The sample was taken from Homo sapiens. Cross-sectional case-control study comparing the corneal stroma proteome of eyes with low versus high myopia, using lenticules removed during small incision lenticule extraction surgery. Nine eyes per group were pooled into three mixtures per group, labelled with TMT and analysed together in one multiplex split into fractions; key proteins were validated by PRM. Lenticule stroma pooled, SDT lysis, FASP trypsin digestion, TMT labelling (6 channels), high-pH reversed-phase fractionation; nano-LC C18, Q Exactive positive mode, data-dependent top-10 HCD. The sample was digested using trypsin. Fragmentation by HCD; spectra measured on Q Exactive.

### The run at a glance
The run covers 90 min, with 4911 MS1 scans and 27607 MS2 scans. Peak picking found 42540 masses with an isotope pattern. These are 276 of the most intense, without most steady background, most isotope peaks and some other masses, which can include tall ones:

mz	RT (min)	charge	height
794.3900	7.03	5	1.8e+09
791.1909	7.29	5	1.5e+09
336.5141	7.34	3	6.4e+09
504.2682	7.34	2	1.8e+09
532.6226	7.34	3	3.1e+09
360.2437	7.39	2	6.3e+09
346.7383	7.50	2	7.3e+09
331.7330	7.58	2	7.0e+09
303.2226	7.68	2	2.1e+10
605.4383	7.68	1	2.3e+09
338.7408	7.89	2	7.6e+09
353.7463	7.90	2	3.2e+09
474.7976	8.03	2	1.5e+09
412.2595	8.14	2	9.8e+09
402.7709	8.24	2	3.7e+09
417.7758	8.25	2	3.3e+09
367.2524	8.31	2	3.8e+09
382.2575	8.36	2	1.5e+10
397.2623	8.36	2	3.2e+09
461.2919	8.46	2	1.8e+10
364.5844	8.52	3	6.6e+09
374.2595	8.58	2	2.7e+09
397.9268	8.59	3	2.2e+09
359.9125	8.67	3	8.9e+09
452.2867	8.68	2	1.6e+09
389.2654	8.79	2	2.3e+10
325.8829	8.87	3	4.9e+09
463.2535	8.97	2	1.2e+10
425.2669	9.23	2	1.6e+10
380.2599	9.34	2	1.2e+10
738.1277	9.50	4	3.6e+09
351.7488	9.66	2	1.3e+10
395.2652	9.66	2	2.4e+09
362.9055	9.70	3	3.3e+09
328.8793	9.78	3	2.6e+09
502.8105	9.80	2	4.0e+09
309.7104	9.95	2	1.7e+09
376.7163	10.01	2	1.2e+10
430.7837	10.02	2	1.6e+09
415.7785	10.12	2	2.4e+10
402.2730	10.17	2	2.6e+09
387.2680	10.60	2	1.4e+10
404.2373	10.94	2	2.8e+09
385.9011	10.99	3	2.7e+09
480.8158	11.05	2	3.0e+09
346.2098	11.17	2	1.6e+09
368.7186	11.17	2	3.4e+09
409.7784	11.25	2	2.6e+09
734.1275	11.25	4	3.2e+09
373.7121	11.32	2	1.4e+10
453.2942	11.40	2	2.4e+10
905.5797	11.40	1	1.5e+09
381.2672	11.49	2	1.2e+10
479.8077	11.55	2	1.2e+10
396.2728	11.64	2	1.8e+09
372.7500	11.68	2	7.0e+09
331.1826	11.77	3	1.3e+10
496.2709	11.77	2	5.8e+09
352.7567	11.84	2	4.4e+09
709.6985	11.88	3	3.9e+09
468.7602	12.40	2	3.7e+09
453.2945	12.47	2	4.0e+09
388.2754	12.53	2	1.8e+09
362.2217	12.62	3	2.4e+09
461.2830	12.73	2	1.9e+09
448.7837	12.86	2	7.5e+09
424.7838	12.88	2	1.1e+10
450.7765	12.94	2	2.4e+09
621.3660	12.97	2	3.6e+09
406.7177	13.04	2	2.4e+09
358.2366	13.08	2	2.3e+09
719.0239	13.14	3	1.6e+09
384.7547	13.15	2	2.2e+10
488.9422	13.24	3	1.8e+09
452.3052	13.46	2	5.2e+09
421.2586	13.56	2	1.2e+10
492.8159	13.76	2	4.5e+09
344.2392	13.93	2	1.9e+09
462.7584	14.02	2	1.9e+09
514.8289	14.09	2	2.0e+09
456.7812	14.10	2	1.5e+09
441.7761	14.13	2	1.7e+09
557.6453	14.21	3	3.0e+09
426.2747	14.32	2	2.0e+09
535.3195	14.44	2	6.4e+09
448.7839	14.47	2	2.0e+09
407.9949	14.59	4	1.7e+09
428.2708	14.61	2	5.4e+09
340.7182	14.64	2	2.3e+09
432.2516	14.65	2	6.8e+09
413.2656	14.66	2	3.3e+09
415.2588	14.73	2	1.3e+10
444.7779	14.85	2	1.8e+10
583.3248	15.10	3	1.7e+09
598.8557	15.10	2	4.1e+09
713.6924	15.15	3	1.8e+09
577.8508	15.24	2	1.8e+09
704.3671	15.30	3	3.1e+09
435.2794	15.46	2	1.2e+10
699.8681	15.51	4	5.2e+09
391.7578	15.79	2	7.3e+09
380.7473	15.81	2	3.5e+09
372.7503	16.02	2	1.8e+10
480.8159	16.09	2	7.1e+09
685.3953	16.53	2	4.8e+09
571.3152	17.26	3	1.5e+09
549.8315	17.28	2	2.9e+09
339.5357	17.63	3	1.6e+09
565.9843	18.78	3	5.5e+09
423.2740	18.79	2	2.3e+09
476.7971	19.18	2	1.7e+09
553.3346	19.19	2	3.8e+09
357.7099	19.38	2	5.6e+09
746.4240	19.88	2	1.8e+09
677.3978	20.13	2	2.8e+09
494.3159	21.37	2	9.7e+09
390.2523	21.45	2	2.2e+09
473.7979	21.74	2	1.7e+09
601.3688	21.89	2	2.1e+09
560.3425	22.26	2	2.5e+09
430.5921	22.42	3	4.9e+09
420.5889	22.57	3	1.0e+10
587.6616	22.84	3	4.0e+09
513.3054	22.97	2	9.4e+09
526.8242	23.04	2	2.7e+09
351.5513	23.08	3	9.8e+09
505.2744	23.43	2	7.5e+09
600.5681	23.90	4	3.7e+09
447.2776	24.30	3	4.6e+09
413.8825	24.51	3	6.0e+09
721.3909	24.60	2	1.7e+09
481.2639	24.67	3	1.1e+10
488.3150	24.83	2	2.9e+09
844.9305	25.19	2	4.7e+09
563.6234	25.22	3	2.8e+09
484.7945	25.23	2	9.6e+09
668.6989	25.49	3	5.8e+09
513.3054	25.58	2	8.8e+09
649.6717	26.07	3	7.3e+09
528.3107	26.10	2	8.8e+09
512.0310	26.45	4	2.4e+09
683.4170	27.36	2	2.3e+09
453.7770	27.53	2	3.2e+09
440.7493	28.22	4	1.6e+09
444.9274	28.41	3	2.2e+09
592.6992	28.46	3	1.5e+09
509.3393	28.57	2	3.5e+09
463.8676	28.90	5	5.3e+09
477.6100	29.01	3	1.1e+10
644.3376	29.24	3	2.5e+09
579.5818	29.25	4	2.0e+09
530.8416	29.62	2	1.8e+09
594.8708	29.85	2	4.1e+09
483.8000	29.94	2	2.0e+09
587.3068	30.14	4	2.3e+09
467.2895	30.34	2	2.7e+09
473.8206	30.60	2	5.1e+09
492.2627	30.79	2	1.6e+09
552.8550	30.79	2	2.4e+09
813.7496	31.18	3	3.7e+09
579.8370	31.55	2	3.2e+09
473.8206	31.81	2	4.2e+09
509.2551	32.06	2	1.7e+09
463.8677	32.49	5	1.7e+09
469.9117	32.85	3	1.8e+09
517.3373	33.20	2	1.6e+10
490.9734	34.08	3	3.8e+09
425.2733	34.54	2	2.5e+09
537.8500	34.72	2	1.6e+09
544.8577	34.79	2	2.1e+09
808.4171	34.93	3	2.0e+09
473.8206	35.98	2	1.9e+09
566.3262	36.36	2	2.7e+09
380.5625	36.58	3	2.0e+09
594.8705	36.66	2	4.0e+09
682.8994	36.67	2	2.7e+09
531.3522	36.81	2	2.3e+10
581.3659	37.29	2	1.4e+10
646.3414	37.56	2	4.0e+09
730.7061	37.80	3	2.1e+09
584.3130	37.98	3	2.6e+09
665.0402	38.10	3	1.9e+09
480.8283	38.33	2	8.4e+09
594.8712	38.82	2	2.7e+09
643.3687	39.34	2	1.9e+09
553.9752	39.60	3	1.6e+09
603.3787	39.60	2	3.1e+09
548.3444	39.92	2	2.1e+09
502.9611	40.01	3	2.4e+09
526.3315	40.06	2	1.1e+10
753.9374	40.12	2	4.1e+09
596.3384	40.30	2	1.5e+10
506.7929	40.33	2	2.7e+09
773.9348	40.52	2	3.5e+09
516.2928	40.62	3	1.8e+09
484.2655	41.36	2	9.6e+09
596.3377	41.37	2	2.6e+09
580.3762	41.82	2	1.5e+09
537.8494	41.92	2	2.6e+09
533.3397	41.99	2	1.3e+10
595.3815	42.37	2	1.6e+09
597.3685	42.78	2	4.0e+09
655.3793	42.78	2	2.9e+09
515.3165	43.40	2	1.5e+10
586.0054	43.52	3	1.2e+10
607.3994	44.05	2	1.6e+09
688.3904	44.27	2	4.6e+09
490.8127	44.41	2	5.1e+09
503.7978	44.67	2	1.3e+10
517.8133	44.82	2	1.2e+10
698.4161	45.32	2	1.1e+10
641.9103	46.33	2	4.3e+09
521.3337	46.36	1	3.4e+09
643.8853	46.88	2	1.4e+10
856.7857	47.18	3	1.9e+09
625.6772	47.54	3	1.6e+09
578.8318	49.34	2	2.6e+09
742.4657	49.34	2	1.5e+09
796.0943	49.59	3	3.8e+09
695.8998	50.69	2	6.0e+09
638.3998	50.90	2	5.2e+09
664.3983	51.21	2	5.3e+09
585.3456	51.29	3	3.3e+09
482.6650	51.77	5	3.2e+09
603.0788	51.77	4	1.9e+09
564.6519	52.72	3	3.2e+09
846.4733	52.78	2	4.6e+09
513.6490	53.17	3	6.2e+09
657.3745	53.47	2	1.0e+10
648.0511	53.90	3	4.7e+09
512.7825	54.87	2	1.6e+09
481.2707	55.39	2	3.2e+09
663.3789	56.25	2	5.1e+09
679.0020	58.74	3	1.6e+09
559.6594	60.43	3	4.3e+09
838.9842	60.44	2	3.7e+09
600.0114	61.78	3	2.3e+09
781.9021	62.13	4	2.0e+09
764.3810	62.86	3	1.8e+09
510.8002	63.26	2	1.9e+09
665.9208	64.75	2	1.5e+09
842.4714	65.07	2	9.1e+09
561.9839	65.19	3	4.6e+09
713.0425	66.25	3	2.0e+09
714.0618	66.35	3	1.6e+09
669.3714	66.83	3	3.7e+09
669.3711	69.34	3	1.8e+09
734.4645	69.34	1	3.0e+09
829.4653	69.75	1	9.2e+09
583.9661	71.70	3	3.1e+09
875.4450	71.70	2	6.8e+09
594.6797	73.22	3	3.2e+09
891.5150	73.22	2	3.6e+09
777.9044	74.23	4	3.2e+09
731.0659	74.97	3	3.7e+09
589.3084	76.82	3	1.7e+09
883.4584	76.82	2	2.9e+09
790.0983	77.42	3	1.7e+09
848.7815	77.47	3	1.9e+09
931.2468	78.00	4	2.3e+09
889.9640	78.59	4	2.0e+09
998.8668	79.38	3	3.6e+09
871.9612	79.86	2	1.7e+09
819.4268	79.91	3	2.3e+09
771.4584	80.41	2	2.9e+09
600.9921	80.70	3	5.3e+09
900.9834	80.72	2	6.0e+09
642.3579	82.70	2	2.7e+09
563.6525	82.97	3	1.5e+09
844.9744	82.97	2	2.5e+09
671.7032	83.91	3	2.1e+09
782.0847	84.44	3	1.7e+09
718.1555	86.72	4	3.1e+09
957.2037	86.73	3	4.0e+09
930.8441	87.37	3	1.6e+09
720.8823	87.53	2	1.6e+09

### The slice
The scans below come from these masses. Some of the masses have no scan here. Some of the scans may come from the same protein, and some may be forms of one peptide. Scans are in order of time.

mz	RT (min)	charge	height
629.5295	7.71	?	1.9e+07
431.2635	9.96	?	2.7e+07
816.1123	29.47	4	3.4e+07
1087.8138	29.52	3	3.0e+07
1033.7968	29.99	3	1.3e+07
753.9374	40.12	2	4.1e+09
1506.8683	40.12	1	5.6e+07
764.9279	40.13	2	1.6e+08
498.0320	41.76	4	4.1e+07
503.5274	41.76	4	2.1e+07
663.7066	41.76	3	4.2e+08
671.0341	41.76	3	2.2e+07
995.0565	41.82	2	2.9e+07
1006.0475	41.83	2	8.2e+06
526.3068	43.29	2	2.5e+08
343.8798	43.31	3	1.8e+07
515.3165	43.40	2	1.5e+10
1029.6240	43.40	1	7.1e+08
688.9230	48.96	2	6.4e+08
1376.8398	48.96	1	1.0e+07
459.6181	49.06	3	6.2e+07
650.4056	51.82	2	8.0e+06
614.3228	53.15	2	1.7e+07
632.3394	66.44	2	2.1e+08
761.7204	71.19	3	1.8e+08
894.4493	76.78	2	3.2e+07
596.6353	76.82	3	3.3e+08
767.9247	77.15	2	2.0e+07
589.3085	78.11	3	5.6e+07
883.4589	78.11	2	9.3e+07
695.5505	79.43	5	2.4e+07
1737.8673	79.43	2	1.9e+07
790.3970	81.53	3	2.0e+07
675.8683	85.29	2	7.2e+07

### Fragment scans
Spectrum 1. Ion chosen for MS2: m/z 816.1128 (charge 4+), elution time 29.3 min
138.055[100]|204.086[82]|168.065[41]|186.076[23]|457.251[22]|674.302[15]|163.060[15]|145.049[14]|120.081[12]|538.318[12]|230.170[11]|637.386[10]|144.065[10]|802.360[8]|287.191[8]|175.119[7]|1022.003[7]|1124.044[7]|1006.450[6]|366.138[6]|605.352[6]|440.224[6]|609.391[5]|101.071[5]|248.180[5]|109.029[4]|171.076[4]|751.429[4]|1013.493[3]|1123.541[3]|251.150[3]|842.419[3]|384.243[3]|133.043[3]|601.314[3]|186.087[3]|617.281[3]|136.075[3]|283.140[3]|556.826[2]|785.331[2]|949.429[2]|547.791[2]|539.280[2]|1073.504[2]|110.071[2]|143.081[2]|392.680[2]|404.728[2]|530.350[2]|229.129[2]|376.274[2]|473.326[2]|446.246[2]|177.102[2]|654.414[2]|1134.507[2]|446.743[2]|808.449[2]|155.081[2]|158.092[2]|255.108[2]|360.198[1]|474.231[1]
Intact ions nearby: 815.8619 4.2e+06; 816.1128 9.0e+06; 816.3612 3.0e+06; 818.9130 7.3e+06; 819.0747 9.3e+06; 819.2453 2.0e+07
Peak identities: 101.071 immonium Q, 120.081 immonium F, 133.043 immonium C(cam), 138.055 oxonium HexNAc fragment, 144.065 oxonium HexNAc fragment, 155.081 internal PG, 158.092 y1-NH3, 168.065 oxonium HexNAc-2H2O, 175.119 y1, 186.076 oxonium HexNAc-H2O, 186.087 internal QG, 204.086 oxonium HexNAc, 229.129 y4^2, 230.170 cleaved tag, 283.140 internal PGQ, 287.191 b1, 360.198 y3, 366.138 oxonium HexHexNAc, 384.243 b2, 440.224 y4-NH3, 457.251 y4, 538.318 b4, 609.391 a5, 617.281 y5, 637.386 b5, 674.302 y6, 751.429 b6, 785.331 y7-NH3, 802.360 y7, 808.449 b7, 949.429 y8, 1006.450 y9, 1022.003 Y0^2, 1123.541 Y1^2, 1124.044 Y1^2+i, 1134.507 y10
Assignment: [+229.1629]-GPPGVN[+1216.4229]GTQGFQGC[+57.0215]PGQR as its M+2 isotope
Posterior probability: 90%
From: Collagen alpha-3(VI) chain (COL6A3, P12111)

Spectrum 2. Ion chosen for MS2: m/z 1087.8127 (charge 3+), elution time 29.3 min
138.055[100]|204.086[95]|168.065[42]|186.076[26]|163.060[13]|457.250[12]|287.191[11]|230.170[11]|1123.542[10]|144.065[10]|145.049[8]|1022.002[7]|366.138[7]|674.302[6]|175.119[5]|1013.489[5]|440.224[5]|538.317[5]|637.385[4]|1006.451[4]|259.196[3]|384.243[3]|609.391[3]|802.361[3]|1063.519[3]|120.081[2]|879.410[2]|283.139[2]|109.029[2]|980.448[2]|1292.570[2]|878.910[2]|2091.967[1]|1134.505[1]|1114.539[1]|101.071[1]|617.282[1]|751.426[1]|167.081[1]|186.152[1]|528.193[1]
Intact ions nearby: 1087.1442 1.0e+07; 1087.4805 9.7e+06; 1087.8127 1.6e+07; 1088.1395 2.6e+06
Peak identities: 101.071 immonium Q, 120.081 immonium F, 138.055 oxonium HexNAc fragment, 144.065 oxonium HexNAc fragment, 168.065 oxonium HexNAc-2H2O, 175.119 y1, 186.076 oxonium HexNAc-H2O, 204.086 oxonium HexNAc, 230.170 cleaved tag, 259.196 a1, 283.139 internal PGQ, 287.191 b1, 366.138 oxonium HexHexNAc, 384.243 b2, 440.224 y4-NH3, 457.250 y4, 528.193 oxonium Hex2HexNAc, 538.317 b4, 609.391 a5, 617.282 y5, 637.385 b5, 674.302 y6, 751.426 b6, 802.361 y7, 878.910 y17^2, 879.410 y17^2+i, 1006.451 y9, 1022.002 Y0^2, 1123.542 Y1^2, 1134.505 y10, 1292.570 y12
Assignment: [+229.1629]-GPPGVN[+1216.4229]GTQGFQGC[+57.0215]PGQR as its M+2 isotope
Posterior probability: 90%
From: Collagen alpha-3(VI) chain (COL6A3, P12111)

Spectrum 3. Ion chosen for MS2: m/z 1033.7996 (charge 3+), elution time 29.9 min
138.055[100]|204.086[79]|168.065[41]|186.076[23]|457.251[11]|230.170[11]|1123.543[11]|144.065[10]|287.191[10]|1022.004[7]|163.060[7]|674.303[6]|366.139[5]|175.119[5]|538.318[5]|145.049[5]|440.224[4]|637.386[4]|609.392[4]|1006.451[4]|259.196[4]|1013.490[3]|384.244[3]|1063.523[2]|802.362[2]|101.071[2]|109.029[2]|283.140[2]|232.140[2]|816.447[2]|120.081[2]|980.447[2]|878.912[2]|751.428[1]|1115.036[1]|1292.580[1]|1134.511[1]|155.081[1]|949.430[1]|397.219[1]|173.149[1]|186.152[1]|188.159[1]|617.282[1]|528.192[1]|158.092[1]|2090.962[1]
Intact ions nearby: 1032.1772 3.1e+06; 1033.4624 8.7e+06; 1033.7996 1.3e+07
Peak identities: 101.071 immonium Q, 120.081 immonium F, 138.055 oxonium HexNAc fragment, 144.065 oxonium HexNAc fragment, 155.081 internal PG, 158.092 y1-NH3, 168.065 oxonium HexNAc-2H2O, 175.119 y1, 186.076 oxonium HexNAc-H2O, 204.086 oxonium HexNAc, 230.170 cleaved tag, 259.196 a1, 283.140 internal PGQ, 287.191 b1, 366.139 oxonium HexHexNAc, 384.244 b2, 440.224 y4-NH3, 457.251 y4, 528.192 oxonium Hex2HexNAc, 538.318 b4, 609.392 a5, 617.282 y5, 637.386 b5, 674.303 y6, 751.428 b6, 802.362 y7, 878.912 y17^2, 949.430 y8, 1006.451 y9, 1022.004 Y0^2, 1123.543 Y1^2, 1134.511 y10, 1292.580 y12
Assignment: [+229.1629]-GPPGVN[+1054.3700]GTQGFQGC[+57.0215]PGQR as its M+2 isotope
Posterior probability: 90%
From: Collagen alpha-3(VI) chain (COL6A3, P12111)

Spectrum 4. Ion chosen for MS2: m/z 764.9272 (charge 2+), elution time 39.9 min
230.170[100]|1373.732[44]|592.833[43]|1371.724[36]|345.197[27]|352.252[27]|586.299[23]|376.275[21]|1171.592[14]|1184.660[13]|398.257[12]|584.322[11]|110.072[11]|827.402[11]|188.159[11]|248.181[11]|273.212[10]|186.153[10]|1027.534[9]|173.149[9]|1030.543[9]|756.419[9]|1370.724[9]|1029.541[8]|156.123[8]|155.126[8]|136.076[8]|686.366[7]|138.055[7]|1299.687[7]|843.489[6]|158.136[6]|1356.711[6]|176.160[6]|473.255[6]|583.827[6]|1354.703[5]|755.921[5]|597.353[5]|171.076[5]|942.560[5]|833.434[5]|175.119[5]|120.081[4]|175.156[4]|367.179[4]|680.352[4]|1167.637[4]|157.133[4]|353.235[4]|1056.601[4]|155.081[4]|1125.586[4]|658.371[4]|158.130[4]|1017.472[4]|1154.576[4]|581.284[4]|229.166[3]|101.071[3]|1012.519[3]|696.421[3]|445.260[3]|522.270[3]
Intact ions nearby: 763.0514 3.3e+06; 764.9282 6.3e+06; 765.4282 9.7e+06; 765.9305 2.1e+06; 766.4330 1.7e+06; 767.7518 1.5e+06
Peak identities: no assignments
Assignment: no confident match

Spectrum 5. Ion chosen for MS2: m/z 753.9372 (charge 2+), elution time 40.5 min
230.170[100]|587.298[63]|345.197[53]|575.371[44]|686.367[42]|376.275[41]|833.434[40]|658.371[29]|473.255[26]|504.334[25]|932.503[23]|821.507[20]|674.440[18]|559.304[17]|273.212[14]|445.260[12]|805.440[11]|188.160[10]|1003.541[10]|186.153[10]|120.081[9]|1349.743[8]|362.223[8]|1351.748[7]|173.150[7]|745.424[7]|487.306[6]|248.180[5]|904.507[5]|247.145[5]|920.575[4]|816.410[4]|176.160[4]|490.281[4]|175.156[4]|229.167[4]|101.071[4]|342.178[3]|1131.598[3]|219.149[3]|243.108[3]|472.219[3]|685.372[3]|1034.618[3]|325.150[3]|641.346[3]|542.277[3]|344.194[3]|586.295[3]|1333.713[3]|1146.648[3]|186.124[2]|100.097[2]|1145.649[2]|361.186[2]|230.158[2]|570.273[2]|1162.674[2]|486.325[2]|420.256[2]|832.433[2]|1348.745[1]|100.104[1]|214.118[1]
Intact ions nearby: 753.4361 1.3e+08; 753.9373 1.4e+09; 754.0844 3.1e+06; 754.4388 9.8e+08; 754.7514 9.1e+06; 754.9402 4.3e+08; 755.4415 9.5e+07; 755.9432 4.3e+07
Peak identities: 101.071 immonium Q, 120.081 immonium F, 186.124 internal NV-CO, 214.118 internal NV, 219.149 internal VF-CO, 230.170 cleaved tag, 243.108 internal QN, 247.145 internal VF, 342.178 internal QNV, 345.197 b1, 361.186 internal NVF, 376.275 y1, 445.260 a2, 473.255 b2, 486.325 y2-H2O, 487.306 y2-NH3, 504.334 y2, 559.304 a3, 570.273 b3-NH3, 575.371 y3, 587.298 b3, 658.371 a4, 674.440 y4, 686.367 b4, 745.424 prec-NH3^2, 805.440 a5, 816.410 b5-NH3, 821.507 y5, 833.434 b5, 904.507 a6, 920.575 y6, 932.503 b6, 1003.541 b7, 1034.618 y7, 1131.598 b8, 1145.649 y8-NH3, 1146.648 y8-NH3+i, 1162.674 y8
Assignment: [+229.1629]-DQNVFVAQK[+229.1629]
Posterior probability: 99%
From: Collagen alpha-3(VI) chain (COL6A3, P12111)

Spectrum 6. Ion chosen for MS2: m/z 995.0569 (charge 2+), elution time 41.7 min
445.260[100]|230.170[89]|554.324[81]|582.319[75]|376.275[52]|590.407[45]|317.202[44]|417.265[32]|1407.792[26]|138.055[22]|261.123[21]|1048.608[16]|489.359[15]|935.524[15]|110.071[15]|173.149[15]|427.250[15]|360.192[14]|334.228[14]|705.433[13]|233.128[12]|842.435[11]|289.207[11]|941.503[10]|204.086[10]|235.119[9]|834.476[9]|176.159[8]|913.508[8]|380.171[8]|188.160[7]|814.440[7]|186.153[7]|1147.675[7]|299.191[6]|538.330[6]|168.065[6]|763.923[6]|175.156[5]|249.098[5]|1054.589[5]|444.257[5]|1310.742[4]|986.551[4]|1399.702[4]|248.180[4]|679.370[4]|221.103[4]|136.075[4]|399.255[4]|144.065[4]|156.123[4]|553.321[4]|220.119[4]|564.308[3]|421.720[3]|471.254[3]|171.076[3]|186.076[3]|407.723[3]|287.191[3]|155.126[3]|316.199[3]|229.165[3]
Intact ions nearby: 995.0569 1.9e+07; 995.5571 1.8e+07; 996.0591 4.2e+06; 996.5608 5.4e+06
Peak identities: 110.071 immonium H, 136.075 immonium Y, 230.170 cleaved tag, 233.128 internal PY-CO, 235.119 internal HP, 261.123 internal PY, 289.207 a1, 317.202 b1, 360.192 internal PYV, 376.275 y1, 417.265 a2, 427.250 b2-H2O, 445.260 b2, 471.254 b6^2, 489.359 y2, 554.324 a3, 564.308 b3-H2O, 582.319 b3, 590.407 y3, 679.370 b4, 705.433 y4, 763.923 y11-H2O^2, 814.440 a5, 834.476 y5, 842.435 b5, 913.508 a6, 935.524 y6, 941.503 b6, 986.551 prec-NH3^2, 1048.608 y7, 1054.589 b7, 1147.675 y8, 1310.742 y9, 1399.702 b10, 1407.792 y10
Assignment: [+229.1629]-SQHPYVLTEDTLK[+229.1629]
Posterior probability: 99%
From: Collagen alpha-3(VI) chain (COL6A3, P12111)

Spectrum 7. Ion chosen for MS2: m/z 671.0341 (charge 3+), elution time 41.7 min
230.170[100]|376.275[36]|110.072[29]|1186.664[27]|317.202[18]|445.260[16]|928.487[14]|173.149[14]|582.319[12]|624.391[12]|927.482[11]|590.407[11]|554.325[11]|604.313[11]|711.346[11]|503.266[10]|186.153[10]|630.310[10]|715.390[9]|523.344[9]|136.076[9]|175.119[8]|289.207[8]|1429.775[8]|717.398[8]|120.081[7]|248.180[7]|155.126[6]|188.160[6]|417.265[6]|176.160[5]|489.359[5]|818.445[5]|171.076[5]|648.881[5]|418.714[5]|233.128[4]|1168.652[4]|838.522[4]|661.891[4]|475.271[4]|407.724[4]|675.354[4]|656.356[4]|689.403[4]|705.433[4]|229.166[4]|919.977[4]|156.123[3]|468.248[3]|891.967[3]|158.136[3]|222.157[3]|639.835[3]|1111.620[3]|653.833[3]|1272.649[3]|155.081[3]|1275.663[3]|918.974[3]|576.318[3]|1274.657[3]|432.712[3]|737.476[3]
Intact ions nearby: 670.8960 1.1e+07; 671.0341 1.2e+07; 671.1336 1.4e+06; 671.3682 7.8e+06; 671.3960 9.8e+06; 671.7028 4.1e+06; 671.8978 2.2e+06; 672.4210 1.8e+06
Compared with scan 6, the neutral mass is about 21.98 Da heavier. Recurring here: scan 6's b1, b2, b3, y1, y2, y3 and y4. Shifted by that mass: that scan's y10 to 1429.775.
Peak identities: 110.072 immonium H, 136.076 immonium Y, 230.170 cleaved tag, 289.207 a1, 317.202 b1, 376.275 y1, 417.265 a2, 445.260 b2, 489.359 y2, 554.325 a3, 582.319 b3, 590.407 y3, 653.833 b9^2, 705.433 y4, 711.346 b10^2, 715.390 y10^2, 1429.775 y10
Assignment: [+229.1629]-SQHPYVLTEDTLK[+229.1629] plus a sodium ion in place of a proton (+21.982 Da), site not determined
Posterior probability: 90%
From: Collagen alpha-3(VI) chain (COL6A3, P12111)

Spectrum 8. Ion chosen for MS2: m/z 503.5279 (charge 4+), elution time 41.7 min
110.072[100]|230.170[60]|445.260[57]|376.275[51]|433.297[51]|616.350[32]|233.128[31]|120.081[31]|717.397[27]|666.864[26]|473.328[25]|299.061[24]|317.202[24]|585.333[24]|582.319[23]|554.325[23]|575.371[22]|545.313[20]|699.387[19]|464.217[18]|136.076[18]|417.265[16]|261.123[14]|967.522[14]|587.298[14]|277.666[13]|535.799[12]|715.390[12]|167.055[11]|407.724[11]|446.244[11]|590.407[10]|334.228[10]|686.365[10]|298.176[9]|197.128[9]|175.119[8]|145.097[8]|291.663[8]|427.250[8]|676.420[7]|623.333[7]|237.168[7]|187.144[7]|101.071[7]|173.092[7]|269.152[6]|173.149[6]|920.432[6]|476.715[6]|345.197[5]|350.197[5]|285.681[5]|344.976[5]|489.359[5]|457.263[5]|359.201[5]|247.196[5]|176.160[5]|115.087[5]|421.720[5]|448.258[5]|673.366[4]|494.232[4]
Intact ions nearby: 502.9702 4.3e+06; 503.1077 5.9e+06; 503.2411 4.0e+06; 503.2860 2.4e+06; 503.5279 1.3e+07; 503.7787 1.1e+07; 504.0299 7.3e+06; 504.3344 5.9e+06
Same neutral mass as scan 7, in a different charge state and at about the same time. Shared peaks include scan 7's b1, b2, b3, y1, y2, y3 and y10^2.
Peak identities: 101.071 immonium Q, 110.072 immonium H, 136.076 immonium Y, 230.170 cleaved tag, 233.128 internal PY-CO, 261.123 internal PY, 291.663 b3^2, 317.202 b1, 376.275 y1, 417.265 a2, 421.720 b5^2, 427.250 b2-H2O, 445.260 b2, 489.359 y2, 535.799 y7^2, 554.325 a3, 582.319 b3, 585.333 y8^2, 590.407 y3, 666.864 y9^2, 715.390 y10^2
Assignment: [+229.1629]-SQHPYVLTEDTLK[+229.1629], carrying a sodium ion in place of a proton (+21.982 Da) at an undetermined site
Posterior probability: 90%
From: Collagen alpha-3(VI) chain (COL6A3, P12111)

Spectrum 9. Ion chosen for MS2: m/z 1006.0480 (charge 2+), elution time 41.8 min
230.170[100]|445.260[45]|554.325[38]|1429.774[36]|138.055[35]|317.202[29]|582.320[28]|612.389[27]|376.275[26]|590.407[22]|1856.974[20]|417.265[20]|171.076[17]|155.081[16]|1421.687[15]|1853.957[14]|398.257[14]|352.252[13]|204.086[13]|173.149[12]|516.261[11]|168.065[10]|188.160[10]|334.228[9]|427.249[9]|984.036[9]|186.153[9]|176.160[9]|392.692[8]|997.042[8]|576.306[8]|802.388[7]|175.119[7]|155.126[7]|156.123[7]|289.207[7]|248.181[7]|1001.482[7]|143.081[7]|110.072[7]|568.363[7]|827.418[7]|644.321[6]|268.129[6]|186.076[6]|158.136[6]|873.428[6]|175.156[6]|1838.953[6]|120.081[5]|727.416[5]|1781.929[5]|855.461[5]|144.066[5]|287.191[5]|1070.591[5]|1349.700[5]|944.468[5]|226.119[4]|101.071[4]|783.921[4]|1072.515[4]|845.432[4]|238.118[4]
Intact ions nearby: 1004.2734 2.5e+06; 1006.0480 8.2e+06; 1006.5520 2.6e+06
The same neutral mass as scan 7, in a different charge state and at about the same time. A modification may sit on another residue here, which would move the fragments between the two sites. The peaks in common include that scan's b1, b2, b3, y1, y3 and y10.
Peak identities: 101.071 immonium Q, 110.072 immonium H, 230.170 cleaved tag, 289.207 a1, 317.202 b1, 376.275 y1, 417.265 a2, 427.249 b2-H2O, 445.260 b2, 554.325 a3, 582.320 b3, 590.407 y3, 727.416 y4, 783.921 y11^2, 997.042 prec-H2O^2, 1070.591 y7, 1421.687 b10, 1429.774 y10
Assignment: [+229.1629]-SQHPYVLTEDTLK[+229.1629] + a sodium ion in place of a proton (+21.982 Da) (site open)
Posterior probability: 90%
From: Collagen alpha-3(VI) chain (COL6A3, P12111)

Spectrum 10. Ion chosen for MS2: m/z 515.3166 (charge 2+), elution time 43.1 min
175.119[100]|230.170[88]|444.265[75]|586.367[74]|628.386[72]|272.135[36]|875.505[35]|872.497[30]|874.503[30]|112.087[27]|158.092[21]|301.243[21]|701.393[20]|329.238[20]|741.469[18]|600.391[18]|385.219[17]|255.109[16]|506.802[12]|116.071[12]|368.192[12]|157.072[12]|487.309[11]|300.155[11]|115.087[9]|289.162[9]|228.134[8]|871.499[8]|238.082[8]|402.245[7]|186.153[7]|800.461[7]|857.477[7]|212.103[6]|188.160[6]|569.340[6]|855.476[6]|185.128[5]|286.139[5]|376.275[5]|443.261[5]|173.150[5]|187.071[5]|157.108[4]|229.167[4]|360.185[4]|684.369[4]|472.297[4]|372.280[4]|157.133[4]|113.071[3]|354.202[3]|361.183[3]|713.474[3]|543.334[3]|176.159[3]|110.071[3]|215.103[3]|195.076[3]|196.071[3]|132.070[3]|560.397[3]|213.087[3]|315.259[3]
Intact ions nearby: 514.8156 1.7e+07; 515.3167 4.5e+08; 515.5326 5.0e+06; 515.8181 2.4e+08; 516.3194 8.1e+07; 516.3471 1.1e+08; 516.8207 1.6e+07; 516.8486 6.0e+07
Peak identities: 112.087 immonium R-NH3, 157.108 y1-H2O, 157.133 internal AI-CO, 158.092 y1-NH3, 175.119 y1, 185.128 internal AI, 187.071 internal DA, 228.134 internal LN, 230.170 cleaved tag, 272.135 y2-NH3, 289.162 y2, 300.155 internal DAI, 301.243 a1, 329.238 b1, 385.219 y3-NH3, 402.245 y3, 444.265 b2, 487.309 a3, 506.802 prec-NH3^2, 569.340 y5-NH3, 586.367 y5, 600.391 a4, 628.386 b4, 684.369 y6-NH3, 701.393 y6, 713.474 a5, 741.469 b5
Assignment: [+229.1629]-VDAILNR
Posterior probability: 85%
From: Collagen alpha-3(VI) chain (COL6A3, P12111)

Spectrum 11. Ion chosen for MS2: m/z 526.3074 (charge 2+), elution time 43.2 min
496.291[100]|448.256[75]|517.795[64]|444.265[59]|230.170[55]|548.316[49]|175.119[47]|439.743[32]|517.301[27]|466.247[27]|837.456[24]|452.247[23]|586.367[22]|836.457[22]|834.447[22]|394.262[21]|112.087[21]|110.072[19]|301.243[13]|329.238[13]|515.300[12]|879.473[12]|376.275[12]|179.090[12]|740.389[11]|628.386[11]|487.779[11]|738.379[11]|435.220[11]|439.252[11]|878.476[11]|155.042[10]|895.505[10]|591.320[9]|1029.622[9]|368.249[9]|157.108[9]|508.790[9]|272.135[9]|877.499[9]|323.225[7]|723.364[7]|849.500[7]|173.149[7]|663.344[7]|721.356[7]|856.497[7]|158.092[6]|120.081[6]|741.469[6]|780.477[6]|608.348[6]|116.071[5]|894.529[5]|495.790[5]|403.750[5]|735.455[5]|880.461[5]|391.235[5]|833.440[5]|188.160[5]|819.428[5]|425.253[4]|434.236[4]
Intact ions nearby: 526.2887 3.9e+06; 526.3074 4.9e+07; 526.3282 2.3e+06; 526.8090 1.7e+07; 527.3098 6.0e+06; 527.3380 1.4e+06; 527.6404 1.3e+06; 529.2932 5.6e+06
Peak identities: no assignments
Assignment: unidentified

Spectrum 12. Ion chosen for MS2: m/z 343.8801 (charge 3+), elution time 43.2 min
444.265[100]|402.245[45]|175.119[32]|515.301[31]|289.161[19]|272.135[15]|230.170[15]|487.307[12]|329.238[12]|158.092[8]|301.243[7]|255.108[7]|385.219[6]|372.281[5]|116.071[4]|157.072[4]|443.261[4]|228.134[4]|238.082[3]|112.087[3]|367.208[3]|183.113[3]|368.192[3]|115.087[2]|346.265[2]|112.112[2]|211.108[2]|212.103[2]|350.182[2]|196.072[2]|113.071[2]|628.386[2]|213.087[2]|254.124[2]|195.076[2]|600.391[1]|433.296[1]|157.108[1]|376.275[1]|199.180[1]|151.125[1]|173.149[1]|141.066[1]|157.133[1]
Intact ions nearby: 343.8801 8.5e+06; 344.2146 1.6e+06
The same neutral mass as scan 10, in a different charge state and at about the same time. Shared peaks include scan 10's b1, b2, b4, y1, y2 and y3.
Peak identities: 112.087 immonium R-NH3, 157.108 y1-H2O, 158.092 y1-NH3, 175.119 y1, 228.134 internal LN, 230.170 cleaved tag, 272.135 y2-NH3, 289.161 y2, 301.243 a1, 329.238 b1, 385.219 y3-NH3, 402.245 y3, 444.265 b2, 487.307 a3, 515.301 b3, 600.391 a4, 628.386 b4
Assignment: [+229.1629]-VDAILNR
Posterior probability: 98%
From: Collagen alpha-3(VI) chain (COL6A3, P12111)

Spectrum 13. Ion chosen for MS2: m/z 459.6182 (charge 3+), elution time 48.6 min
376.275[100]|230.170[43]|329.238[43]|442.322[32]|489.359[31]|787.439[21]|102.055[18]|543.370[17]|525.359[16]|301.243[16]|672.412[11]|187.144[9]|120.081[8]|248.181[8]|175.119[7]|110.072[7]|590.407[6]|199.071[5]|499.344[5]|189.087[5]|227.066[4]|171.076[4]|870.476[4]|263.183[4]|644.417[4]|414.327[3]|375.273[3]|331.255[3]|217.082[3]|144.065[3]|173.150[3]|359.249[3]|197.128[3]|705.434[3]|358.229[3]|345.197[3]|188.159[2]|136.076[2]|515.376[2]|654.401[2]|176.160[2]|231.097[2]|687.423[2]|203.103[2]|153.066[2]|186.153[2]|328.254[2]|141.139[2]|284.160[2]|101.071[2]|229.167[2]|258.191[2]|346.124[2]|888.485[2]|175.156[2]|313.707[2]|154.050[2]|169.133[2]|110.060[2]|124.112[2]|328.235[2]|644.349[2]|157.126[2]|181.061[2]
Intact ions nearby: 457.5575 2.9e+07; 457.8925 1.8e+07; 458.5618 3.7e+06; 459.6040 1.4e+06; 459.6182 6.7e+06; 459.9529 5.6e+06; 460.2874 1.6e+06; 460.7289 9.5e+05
Relative to scan 6, this peptide measures about 612.27 Da lighter. Shared peaks include that scan's y1, y2, y3 and y4. Moved by the same mass: that scan's b6 to 329.238 (b1 here), b7 to 442.322 (b2 here), b10 to 787.439 (b5 here).
Peak identities: 102.055 immonium E, 189.087 internal DT-CO, 199.071 internal DT-H2O, 203.103 internal TE-CO, 217.082 internal DT, 230.170 cleaved tag, 231.097 internal TE, 301.243 a1, 329.238 b1, 346.124 internal TED, 359.249 y1-NH3, 376.275 y1, 414.327 a2, 442.322 b2, 489.359 y2, 515.376 a3, 525.359 b3-H2O, 543.370 b3, 590.407 y3, 644.417 a4, 654.401 b4-H2O, 672.412 b4, 687.423 y4-H2O, 705.434 y4, 787.439 b5, 870.476 b6-H2O, 888.485 b6
Assignment: [+229.1629]-VLTEDTLK[+229.1629]
Posterior probability: 99%
From: Collagen alpha-3(VI) chain (COL6A3, P12111)

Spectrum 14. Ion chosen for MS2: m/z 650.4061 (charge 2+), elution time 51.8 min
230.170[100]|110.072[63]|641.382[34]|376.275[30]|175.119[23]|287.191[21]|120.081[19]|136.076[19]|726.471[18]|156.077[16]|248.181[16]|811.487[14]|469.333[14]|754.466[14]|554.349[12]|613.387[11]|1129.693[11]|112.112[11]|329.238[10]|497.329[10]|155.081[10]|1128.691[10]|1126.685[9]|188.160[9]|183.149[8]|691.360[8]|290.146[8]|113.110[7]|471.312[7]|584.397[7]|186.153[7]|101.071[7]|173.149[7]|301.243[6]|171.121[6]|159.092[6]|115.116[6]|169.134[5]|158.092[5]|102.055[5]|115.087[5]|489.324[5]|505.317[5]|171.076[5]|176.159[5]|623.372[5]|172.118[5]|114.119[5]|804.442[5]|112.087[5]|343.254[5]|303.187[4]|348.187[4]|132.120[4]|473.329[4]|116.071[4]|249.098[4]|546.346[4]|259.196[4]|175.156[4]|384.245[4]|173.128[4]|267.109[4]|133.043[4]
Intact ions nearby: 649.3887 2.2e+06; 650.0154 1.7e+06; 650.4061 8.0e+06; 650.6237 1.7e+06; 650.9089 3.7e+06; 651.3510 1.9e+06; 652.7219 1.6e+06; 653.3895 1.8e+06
Peak identities: 230.170 cleaved tag, 259.196 a1, 287.191 b1, 376.275 y1, 384.245 b2, 469.333 a3, 471.312 y2-H2O, 489.324 y2, 497.329 b3, 546.346 y3, 554.349 b4, 613.387 a5, 623.372 b5-H2O, 641.382 b5, 726.471 a6, 754.466 b6, 811.487 b7
Assignment: [+229.1629]-GPIGSIGP[+15.9949]K[+229.1629]
Posterior probability: 90%
From: Collagen alpha-3(VI) chain (COL6A3, P12111)

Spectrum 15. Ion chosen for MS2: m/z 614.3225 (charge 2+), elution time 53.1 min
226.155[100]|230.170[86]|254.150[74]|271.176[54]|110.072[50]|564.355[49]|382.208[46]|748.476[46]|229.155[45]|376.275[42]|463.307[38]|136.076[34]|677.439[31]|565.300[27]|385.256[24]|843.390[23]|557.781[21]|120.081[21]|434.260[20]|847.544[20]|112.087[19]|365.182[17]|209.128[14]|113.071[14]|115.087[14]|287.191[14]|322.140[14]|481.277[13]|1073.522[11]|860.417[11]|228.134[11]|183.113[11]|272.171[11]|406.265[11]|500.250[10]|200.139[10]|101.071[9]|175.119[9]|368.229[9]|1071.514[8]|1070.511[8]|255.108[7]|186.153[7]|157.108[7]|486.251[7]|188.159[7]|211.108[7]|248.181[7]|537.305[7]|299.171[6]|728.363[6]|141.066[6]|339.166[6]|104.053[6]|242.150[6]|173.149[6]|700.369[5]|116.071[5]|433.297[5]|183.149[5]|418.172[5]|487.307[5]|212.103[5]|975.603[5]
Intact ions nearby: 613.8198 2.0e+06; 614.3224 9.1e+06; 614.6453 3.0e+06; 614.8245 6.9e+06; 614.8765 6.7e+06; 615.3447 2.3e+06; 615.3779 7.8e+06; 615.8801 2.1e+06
Peak identities: 104.053 immonium M, 112.087 immonium R-NH3, 120.081 immonium F, 136.076 immonium Y, 229.155 y2, 230.170 cleaved tag, 287.191 b1, 368.229 y3-NH3, 385.256 y3, 406.265 a2, 434.260 b2, 500.250 b6^2, 537.305 a3, 565.300 b3, 700.369 a4, 728.363 b4, 843.390 b5
Assignment: [+229.1629]-GFMYDRPL
Posterior probability: 99%
From: Collagen alpha-3(VI) chain (COL6A3, P12111)

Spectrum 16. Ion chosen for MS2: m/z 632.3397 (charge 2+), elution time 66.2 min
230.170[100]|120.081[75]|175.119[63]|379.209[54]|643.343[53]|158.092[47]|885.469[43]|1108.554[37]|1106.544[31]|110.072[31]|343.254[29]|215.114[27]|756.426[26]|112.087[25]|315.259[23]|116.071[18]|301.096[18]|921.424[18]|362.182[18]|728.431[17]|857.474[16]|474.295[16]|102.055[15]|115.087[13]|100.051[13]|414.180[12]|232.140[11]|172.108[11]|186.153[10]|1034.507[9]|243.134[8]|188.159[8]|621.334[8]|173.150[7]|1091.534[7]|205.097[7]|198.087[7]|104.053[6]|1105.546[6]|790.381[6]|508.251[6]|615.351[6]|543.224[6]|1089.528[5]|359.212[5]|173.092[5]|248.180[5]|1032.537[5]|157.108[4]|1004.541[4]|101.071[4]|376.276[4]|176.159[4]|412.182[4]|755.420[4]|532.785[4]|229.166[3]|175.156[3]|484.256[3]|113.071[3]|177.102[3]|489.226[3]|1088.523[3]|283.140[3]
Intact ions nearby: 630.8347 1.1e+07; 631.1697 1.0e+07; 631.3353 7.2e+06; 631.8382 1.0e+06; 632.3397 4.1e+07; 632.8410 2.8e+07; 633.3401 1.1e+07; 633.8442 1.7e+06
Peak identities: 102.055 immonium E, 104.053 immonium M, 110.072 immonium H, 112.087 immonium R-NH3, 120.081 immonium F, 157.108 y1-H2O, 158.092 y1-NH3, 175.119 y1, 177.102 internal FG-CO, 205.097 internal FG, 215.114 y2-NH3, 230.170 cleaved tag, 232.140 y2, 243.134 internal LE, 301.096 internal M[+15.9949]H[+15.9949], 315.259 a1, 343.254 b1, 362.182 y3-NH3, 379.209 y3, 414.180 internal M[+15.9949]H[+15.9949]L, 508.251 y4, 543.224 internal M[+15.9949]H[+15.9949]LE, 615.351 a3, 621.334 y5, 643.343 b3, 728.431 a4, 756.426 b4, 857.474 a5, 885.469 b5, 921.424 y7, 1004.541 a6, 1032.537 b6
Assignment: [+229.1629]-LM[+15.9949]H[+15.9949]LEFGR
Posterior probability: 90%
From: Collagen alpha-3(VI) chain (COL6A3, P12111)

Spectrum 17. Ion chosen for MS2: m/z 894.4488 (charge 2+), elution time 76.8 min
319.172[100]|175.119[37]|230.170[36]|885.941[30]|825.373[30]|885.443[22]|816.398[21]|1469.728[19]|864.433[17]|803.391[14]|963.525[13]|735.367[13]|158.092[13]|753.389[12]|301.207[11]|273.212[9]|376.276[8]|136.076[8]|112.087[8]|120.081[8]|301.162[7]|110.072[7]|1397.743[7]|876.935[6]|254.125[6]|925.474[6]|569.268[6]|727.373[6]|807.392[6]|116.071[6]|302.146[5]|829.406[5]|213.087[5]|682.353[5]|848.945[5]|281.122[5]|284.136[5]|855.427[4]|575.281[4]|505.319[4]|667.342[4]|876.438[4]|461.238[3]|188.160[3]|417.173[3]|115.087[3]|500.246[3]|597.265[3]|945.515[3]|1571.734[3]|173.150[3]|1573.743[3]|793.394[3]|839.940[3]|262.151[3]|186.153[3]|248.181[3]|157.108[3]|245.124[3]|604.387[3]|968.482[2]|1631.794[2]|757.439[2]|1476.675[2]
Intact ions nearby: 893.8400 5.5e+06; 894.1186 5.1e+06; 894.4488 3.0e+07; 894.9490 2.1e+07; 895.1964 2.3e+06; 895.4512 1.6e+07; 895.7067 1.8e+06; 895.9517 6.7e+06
Peak identities: 112.087 immonium R-NH3, 120.081 immonium F, 157.108 y1-H2O, 158.092 y1-NH3, 175.119 y1, 230.170 cleaved tag, 245.124 y2-NH3, 262.151 y2, 273.212 a1, 301.162 y3-H2O, 301.207 b1, 302.146 y3-NH3, 319.172 y3, 417.173 y4-NH3, 461.238 b2, 575.281 b3, 825.373 b5, 885.443 prec-H2O^2, 885.941 prec-NH3^2, 945.515 y9-H2O, 963.525 y9, 1469.728 b11
Assignment: [+229.1629]-AC[+57.0215]NLDVILGFDGSR plus a sodium ion in place of a proton (+21.982 Da), site not determined
Posterior probability: 90%
From: Collagen alpha-3(VI) chain (COL6A3, P12111)

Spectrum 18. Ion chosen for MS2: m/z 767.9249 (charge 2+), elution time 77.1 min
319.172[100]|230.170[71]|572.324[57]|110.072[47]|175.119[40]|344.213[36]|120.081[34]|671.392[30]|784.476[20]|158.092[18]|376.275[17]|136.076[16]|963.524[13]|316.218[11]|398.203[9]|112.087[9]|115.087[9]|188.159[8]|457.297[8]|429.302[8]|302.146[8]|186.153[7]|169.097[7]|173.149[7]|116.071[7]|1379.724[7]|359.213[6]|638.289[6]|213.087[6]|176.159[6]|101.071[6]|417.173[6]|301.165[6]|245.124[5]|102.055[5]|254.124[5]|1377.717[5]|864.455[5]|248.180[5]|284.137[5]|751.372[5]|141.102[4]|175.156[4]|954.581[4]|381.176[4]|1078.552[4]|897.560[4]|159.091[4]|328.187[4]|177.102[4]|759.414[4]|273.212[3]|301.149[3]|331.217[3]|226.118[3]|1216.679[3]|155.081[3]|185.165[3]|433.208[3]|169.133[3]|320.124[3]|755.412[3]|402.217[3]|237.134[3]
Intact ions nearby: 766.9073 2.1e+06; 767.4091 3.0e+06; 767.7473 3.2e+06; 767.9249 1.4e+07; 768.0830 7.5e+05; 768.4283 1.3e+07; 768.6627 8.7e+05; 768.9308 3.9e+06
Against scan 17, the neutral mass is about 253.05 Da lighter. Shared peaks include scan 17's y1, y3 and y9. Moved by the same mass: scan 17's b5 to 572.324 (b3 here), b11 to 1216.679 (b9 here).
Peak identities: 112.087 immonium R-NH3, 120.081 immonium F, 158.092 y1-NH3, 175.119 y1, 230.170 cleaved tag, 245.124 y2-NH3, 301.165 y3-H2O, 302.146 y3-NH3, 316.218 a1, 319.172 y3, 320.124 internal GFD, 328.187 internal LDV, 344.213 b1, 417.173 y4-NH3, 429.302 a2, 433.208 internal LGFD, 457.297 b2, 572.324 b3, 638.289 y6, 671.392 b4, 751.372 y7, 759.414 prec-NH3^2, 784.476 b5, 864.455 y8, 897.560 b6, 954.581 b7, 963.524 y9, 1078.552 y10, 1216.679 b9
Assignment: [+229.1629]-NLDVILGFDGSR
Posterior probability: 99%
From: Collagen alpha-3(VI) chain (COL6A3, P12111)

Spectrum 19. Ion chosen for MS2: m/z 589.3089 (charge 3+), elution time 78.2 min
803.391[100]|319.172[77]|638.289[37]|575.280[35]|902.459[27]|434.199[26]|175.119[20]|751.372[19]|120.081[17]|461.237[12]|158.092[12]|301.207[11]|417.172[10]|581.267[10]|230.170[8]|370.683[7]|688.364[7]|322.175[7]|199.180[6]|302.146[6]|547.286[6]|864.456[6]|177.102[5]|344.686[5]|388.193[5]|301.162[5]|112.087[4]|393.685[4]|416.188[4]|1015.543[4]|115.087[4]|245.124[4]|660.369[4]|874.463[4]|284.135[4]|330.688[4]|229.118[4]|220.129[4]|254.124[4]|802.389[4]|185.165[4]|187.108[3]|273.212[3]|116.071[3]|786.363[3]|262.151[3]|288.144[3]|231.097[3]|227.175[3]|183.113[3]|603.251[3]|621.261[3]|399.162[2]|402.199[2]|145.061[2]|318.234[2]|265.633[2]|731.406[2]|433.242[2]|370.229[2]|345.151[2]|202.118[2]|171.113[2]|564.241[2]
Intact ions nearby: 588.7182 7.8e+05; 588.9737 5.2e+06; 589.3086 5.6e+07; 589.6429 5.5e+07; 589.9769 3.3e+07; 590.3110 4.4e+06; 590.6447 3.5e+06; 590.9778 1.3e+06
Compared with scan 17, the neutral mass is about 21.98 Da lighter. The peaks in common include scan 17's b1, b2, b3, y1, y2 and y3. Moved by the same mass: that scan's b5 to 803.391.
Peak identities: 112.087 immonium R-NH3, 120.081 immonium F, 145.061 internal GS, 158.092 y1-NH3, 171.113 internal LG, 175.119 y1, 199.180 internal IL-CO, 227.175 internal IL, 229.118 internal LD, 230.170 cleaved tag, 245.124 y2-NH3, 262.151 y2, 273.212 a1, 301.162 y3-H2O, 301.207 b1, 302.146 y3-NH3, 319.172 y3, 416.188 y4-H2O, 417.172 y4-NH3, 433.242 a2, 434.199 y4, 461.237 b2, 547.286 a3, 564.241 y5-NH3, 575.280 b3, 581.267 y5, 621.261 y6-NH3, 638.289 y6, 660.369 a4, 688.364 b4, 751.372 y7, 786.363 b5-NH3, 803.391 b5, 864.456 y8, 874.463 a6, 902.459 b6, 1015.543 b7
Assignment: [+229.1629]-AC[+57.0215]NLDVILGFDGSR
Posterior probability: 99%
From: Collagen alpha-3(VI) chain (COL6A3, P12111)

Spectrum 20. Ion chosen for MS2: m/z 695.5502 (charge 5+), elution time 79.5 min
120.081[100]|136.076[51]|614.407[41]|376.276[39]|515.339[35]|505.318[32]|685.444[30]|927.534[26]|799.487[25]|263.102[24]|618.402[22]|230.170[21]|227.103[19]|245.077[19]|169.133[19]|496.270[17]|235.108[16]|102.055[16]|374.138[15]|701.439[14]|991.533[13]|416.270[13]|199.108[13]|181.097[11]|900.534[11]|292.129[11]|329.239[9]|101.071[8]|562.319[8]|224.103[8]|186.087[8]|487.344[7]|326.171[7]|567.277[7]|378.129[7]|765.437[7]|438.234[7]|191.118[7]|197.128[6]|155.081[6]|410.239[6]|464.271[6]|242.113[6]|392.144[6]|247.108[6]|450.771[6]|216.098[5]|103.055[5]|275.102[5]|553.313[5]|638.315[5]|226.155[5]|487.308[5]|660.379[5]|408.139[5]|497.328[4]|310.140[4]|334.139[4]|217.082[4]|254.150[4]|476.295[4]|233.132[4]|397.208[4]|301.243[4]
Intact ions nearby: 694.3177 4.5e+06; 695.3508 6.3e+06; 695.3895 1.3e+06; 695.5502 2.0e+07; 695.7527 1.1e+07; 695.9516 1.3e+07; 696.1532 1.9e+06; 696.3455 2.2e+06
Peak identities: 101.071 immonium Q, 102.055 immonium E, 120.081 immonium F, 136.076 immonium Y, 155.081 internal GP, 169.133 internal PV-CO, 181.097 internal TP-H2O, 186.087 internal AN, 197.128 internal PV, 199.108 internal TP, 216.098 internal NT, 217.082 internal DE-CO, 224.103 internal PSG-H2O, 227.103 internal PE, 230.170 cleaved tag, 235.108 internal FD-CO, 242.113 internal PSG, 245.077 internal DE, 254.150 internal GPV, 263.102 internal FD, 292.129 internal YQ, 301.243 a1, 326.171 internal PVE, 329.239 b1, 334.139 internal AFD, 374.138 internal PEM[+15.9949], 376.276 y1, 378.129 internal DFD, 392.144 internal FDE, 397.208 internal PVEA, 408.139 internal DEY, 416.270 b2, 438.234 internal PSGPV, 464.271 y6-CH4SO^2, 487.308 y2-H2O, 487.344 a3, 496.270 y6^2, 497.328 b3-H2O, 505.318 y2, 515.339 b3, 567.277 internal PSGPVE, 614.407 b4, 618.402 y3, 685.444 b5, 701.439 y4-CH4SO, 765.437 y4, 799.487 b6, 900.534 b7, 927.534 y6-CH4SO, 991.533 y6
Assignment: [+229.1629]-VSVVANTPSGPVEAFDFDEYQPEM[+15.9949]LEK[+229.1629] as its M+1 isotope
Posterior probability: 85%
From: Collagen alpha-3(VI) chain (COL6A3, P12111)

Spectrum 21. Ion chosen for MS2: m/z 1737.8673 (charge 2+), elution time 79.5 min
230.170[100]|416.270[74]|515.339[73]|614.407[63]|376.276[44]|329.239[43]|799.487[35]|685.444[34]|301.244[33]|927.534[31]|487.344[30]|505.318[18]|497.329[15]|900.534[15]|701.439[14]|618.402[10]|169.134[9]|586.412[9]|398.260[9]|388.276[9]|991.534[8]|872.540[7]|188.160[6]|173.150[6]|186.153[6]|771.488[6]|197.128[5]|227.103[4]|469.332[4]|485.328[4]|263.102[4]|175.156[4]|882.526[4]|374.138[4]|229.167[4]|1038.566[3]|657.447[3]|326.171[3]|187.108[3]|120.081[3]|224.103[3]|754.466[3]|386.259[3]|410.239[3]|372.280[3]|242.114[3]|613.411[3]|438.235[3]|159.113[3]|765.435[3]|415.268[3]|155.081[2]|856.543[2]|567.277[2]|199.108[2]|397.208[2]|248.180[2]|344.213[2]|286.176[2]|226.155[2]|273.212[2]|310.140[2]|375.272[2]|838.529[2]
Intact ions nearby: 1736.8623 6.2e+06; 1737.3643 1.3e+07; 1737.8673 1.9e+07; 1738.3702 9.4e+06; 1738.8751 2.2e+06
Peak identities: 120.081 immonium F, 155.081 internal GP, 159.113 internal SV-CO, 169.134 internal PV-CO, 187.108 internal SV, 197.128 internal PV, 199.108 internal TP, 224.103 internal PSG-H2O, 227.103 internal PE, 230.170 cleaved tag, 242.114 internal PSG, 263.102 internal FD, 286.176 internal SVV, 301.244 a1, 326.171 internal PVE, 329.239 b1, 374.138 internal PEM[+15.9949], 376.276 y1, 388.276 a2, 397.208 internal PVEA, 398.260 b2-H2O, 416.270 b2, 438.235 internal PSGPV, 487.344 a3, 497.329 b3-H2O, 505.318 y2, 515.339 b3, 567.277 internal PSGPVE, 586.412 a4, 614.407 b4, 618.402 y3, 657.447 a5, 685.444 b5, 701.439 y4-CH4SO, 765.435 y4, 771.488 a6, 799.487 b6, 872.540 a7, 882.526 b7-H2O, 900.534 b7, 927.534 y6-CH4SO, 991.534 y6
Assignment: [+229.1629]-VSVVANTPSGPVEAFDFDEYQPEM[+15.9949]LEK[+229.1629] as its M+2 isotope
Posterior probability: 90%
From: Collagen alpha-3(VI) chain (COL6A3, P12111)

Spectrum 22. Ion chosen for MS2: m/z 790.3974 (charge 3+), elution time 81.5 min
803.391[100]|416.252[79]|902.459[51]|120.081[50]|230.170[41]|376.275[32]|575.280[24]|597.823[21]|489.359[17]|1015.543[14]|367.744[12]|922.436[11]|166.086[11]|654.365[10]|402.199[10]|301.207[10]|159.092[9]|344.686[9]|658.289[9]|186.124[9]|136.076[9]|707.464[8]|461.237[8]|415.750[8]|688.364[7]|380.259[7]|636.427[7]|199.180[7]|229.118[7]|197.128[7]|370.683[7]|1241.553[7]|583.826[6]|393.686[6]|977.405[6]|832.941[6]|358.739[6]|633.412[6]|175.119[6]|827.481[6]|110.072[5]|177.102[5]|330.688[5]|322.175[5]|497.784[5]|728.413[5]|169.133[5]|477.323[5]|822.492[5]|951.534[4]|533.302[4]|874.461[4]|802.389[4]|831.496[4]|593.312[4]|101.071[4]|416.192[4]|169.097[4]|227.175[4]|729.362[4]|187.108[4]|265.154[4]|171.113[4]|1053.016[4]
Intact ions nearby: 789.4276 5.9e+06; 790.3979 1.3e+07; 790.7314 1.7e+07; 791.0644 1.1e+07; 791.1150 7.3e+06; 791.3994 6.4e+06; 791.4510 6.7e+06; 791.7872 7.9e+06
Against scan 19, this peptide measures about 603.27 Da heavier. Shared peaks include that scan's b1, b2, b3, b4, b5, b6 and b7. Moved by the same mass: scan 19's y3 to 922.436 (y8 here), y6 to 1241.553 (y11 here).
Peak identities: 101.071 immonium Q, 120.081 immonium F, 166.086 y1, 230.170 cleaved tag, 265.154 y2, 301.207 b1, 461.237 b2, 575.280 b3, 688.364 b4, 803.391 b5, 874.461 a6, 902.459 b6, 922.436 y8, 1015.543 b7, 1053.016 b17^2, 1241.553 y11
Assignment: [+229.1629]-AC[+57.0215]NLDVILGFDGSRDQNVF
Posterior probability: 99%
From: Collagen alpha-3(VI) chain (COL6A3, P12111)

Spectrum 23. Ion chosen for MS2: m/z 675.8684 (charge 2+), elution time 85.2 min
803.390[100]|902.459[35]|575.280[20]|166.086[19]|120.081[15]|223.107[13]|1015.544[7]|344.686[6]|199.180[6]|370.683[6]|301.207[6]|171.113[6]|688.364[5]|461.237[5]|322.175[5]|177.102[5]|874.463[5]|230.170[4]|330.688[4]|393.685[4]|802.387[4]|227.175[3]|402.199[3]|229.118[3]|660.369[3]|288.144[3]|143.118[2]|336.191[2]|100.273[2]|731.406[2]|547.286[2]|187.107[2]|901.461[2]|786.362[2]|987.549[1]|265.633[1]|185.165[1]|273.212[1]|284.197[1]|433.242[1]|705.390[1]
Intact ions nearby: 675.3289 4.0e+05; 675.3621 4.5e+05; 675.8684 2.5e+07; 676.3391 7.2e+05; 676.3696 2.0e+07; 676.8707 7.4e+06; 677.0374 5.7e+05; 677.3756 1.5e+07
Compared with scan 19, the neutral mass is about 415.18 Da lighter. Shared peaks include scan 19's b1, b2, b3, b4, b5, b6 and b7. Shifted by that mass: scan 19's y5 to 166.086 (y1 here), y6 to 223.107 (y2 here), y7 to 336.191 (y3 here).
Peak identities: 120.081 immonium F, 143.118 internal LG-CO, 166.086 y1, 171.113 internal LG, 199.180 internal IL-CO, 223.107 y2, 227.175 internal IL, 229.118 internal LD, 230.170 cleaved tag, 273.212 a1, 284.197 internal ILG, 301.207 b1, 336.191 y3, 433.242 a2, 461.237 b2, 547.286 a3, 575.280 b3, 660.369 a4, 688.364 b4, 786.362 b5-NH3, 803.390 b5, 874.463 a6, 902.459 b6, 987.549 a7, 1015.544 b7
Assignment: [+229.1629]-AC[+57.0215]NLDVILGF
Posterior probability: 99%
From: Collagen alpha-3(VI) chain (COL6A3, P12111)

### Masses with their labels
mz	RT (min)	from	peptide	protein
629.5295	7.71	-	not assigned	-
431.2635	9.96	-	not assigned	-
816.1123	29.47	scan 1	[+229.1629]-GPPGVN[+1216.4229]GTQGFQGC[+57.0215]PGQR as its M+2 isotope	COL6A3
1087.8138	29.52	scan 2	[+229.1629]-GPPGVN[+1216.4229]GTQGFQGC[+57.0215]PGQR as its M+2 isotope	COL6A3
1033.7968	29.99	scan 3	[+229.1629]-GPPGVN[+1054.3700]GTQGFQGC[+57.0215]PGQR as its M+2 isotope	COL6A3
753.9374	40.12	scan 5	[+229.1629]-DQNVFVAQK[+229.1629]	COL6A3
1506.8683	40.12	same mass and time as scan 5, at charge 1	[+229.1629]-DQNVFVAQK[+229.1629]	COL6A3
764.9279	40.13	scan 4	not assigned	-
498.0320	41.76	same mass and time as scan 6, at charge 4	[+229.1629]-SQHPYVLTEDTLK[+229.1629]	COL6A3
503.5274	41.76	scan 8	[+229.1629]-SQHPYVLTEDTLK[+229.1629] with a sodium ion in place of a proton (+21.982 Da) (unlocalised)	COL6A3
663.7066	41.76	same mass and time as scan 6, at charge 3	[+229.1629]-SQHPYVLTEDTLK[+229.1629]	COL6A3
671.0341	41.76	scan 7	[+229.1629]-SQHPYVLTEDTLK[+229.1629] with a sodium ion in place of a proton (+21.982 Da) (unlocalised)	COL6A3
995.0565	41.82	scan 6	[+229.1629]-SQHPYVLTEDTLK[+229.1629]	COL6A3
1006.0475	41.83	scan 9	[+229.1629]-SQHPYVLTEDTLK[+229.1629], carrying a sodium ion in place of a proton (+21.982 Da) at an undetermined site	COL6A3
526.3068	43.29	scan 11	not assigned	-
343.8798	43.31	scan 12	[+229.1629]-VDAILNR	COL6A3
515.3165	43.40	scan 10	[+229.1629]-VDAILNR	COL6A3
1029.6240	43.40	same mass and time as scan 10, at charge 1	[+229.1629]-VDAILNR	COL6A3
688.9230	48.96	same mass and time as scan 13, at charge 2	[+229.1629]-VLTEDTLK[+229.1629]	COL6A3
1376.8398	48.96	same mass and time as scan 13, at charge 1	[+229.1629]-VLTEDTLK[+229.1629]	COL6A3
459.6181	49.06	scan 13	[+229.1629]-VLTEDTLK[+229.1629]	COL6A3
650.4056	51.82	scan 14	[+229.1629]-GPIGSIGP[+15.9949]K[+229.1629]	COL6A3
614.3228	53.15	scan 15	[+229.1629]-GFMYDRPL	COL6A3
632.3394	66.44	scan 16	[+229.1629]-LM[+15.9949]H[+15.9949]LEFGR	COL6A3
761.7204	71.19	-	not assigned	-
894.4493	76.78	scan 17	[+229.1629]-AC[+57.0215]NLDVILGFDGSR + a sodium ion in place of a proton (+21.982 Da) (site open)	COL6A3
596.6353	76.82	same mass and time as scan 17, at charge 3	[+229.1629]-AC[+57.0215]NLDVILGFDGSR with a sodium ion in place of a proton (+21.982 Da); the site is not settled	COL6A3
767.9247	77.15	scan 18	[+229.1629]-NLDVILGFDGSR	COL6A3
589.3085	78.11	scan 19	[+229.1629]-AC[+57.0215]NLDVILGFDGSR	COL6A3
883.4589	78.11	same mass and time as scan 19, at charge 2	[+229.1629]-AC[+57.0215]NLDVILGFDGSR	COL6A3
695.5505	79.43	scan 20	[+229.1629]-VSVVANTPSGPVEAFDFDEYQPEM[+15.9949]LEK[+229.1629] as its M+1 isotope	COL6A3
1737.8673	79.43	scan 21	[+229.1629]-VSVVANTPSGPVEAFDFDEYQPEM[+15.9949]LEK[+229.1629] as its M+2 isotope	COL6A3
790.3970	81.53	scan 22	[+229.1629]-AC[+57.0215]NLDVILGFDGSRDQNVF	COL6A3
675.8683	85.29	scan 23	[+229.1629]-AC[+57.0215]NLDVILGF	COL6A3

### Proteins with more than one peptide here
- Scans 1, 2, 3, 5, 6, 7, 8, 9, 10, 12, 13, 14, 15, 16, 17, 18, 19, 20, 21, 22 and 23: 13 peptides of Collagen alpha-3(VI) chain (COL6A3, P12111). These scans cover residues 1834-1856, 1862-1868, 1887-1913, 1919-1931, 1991-2006, 2044-2052 and 2074-2091 of its 3177 residues.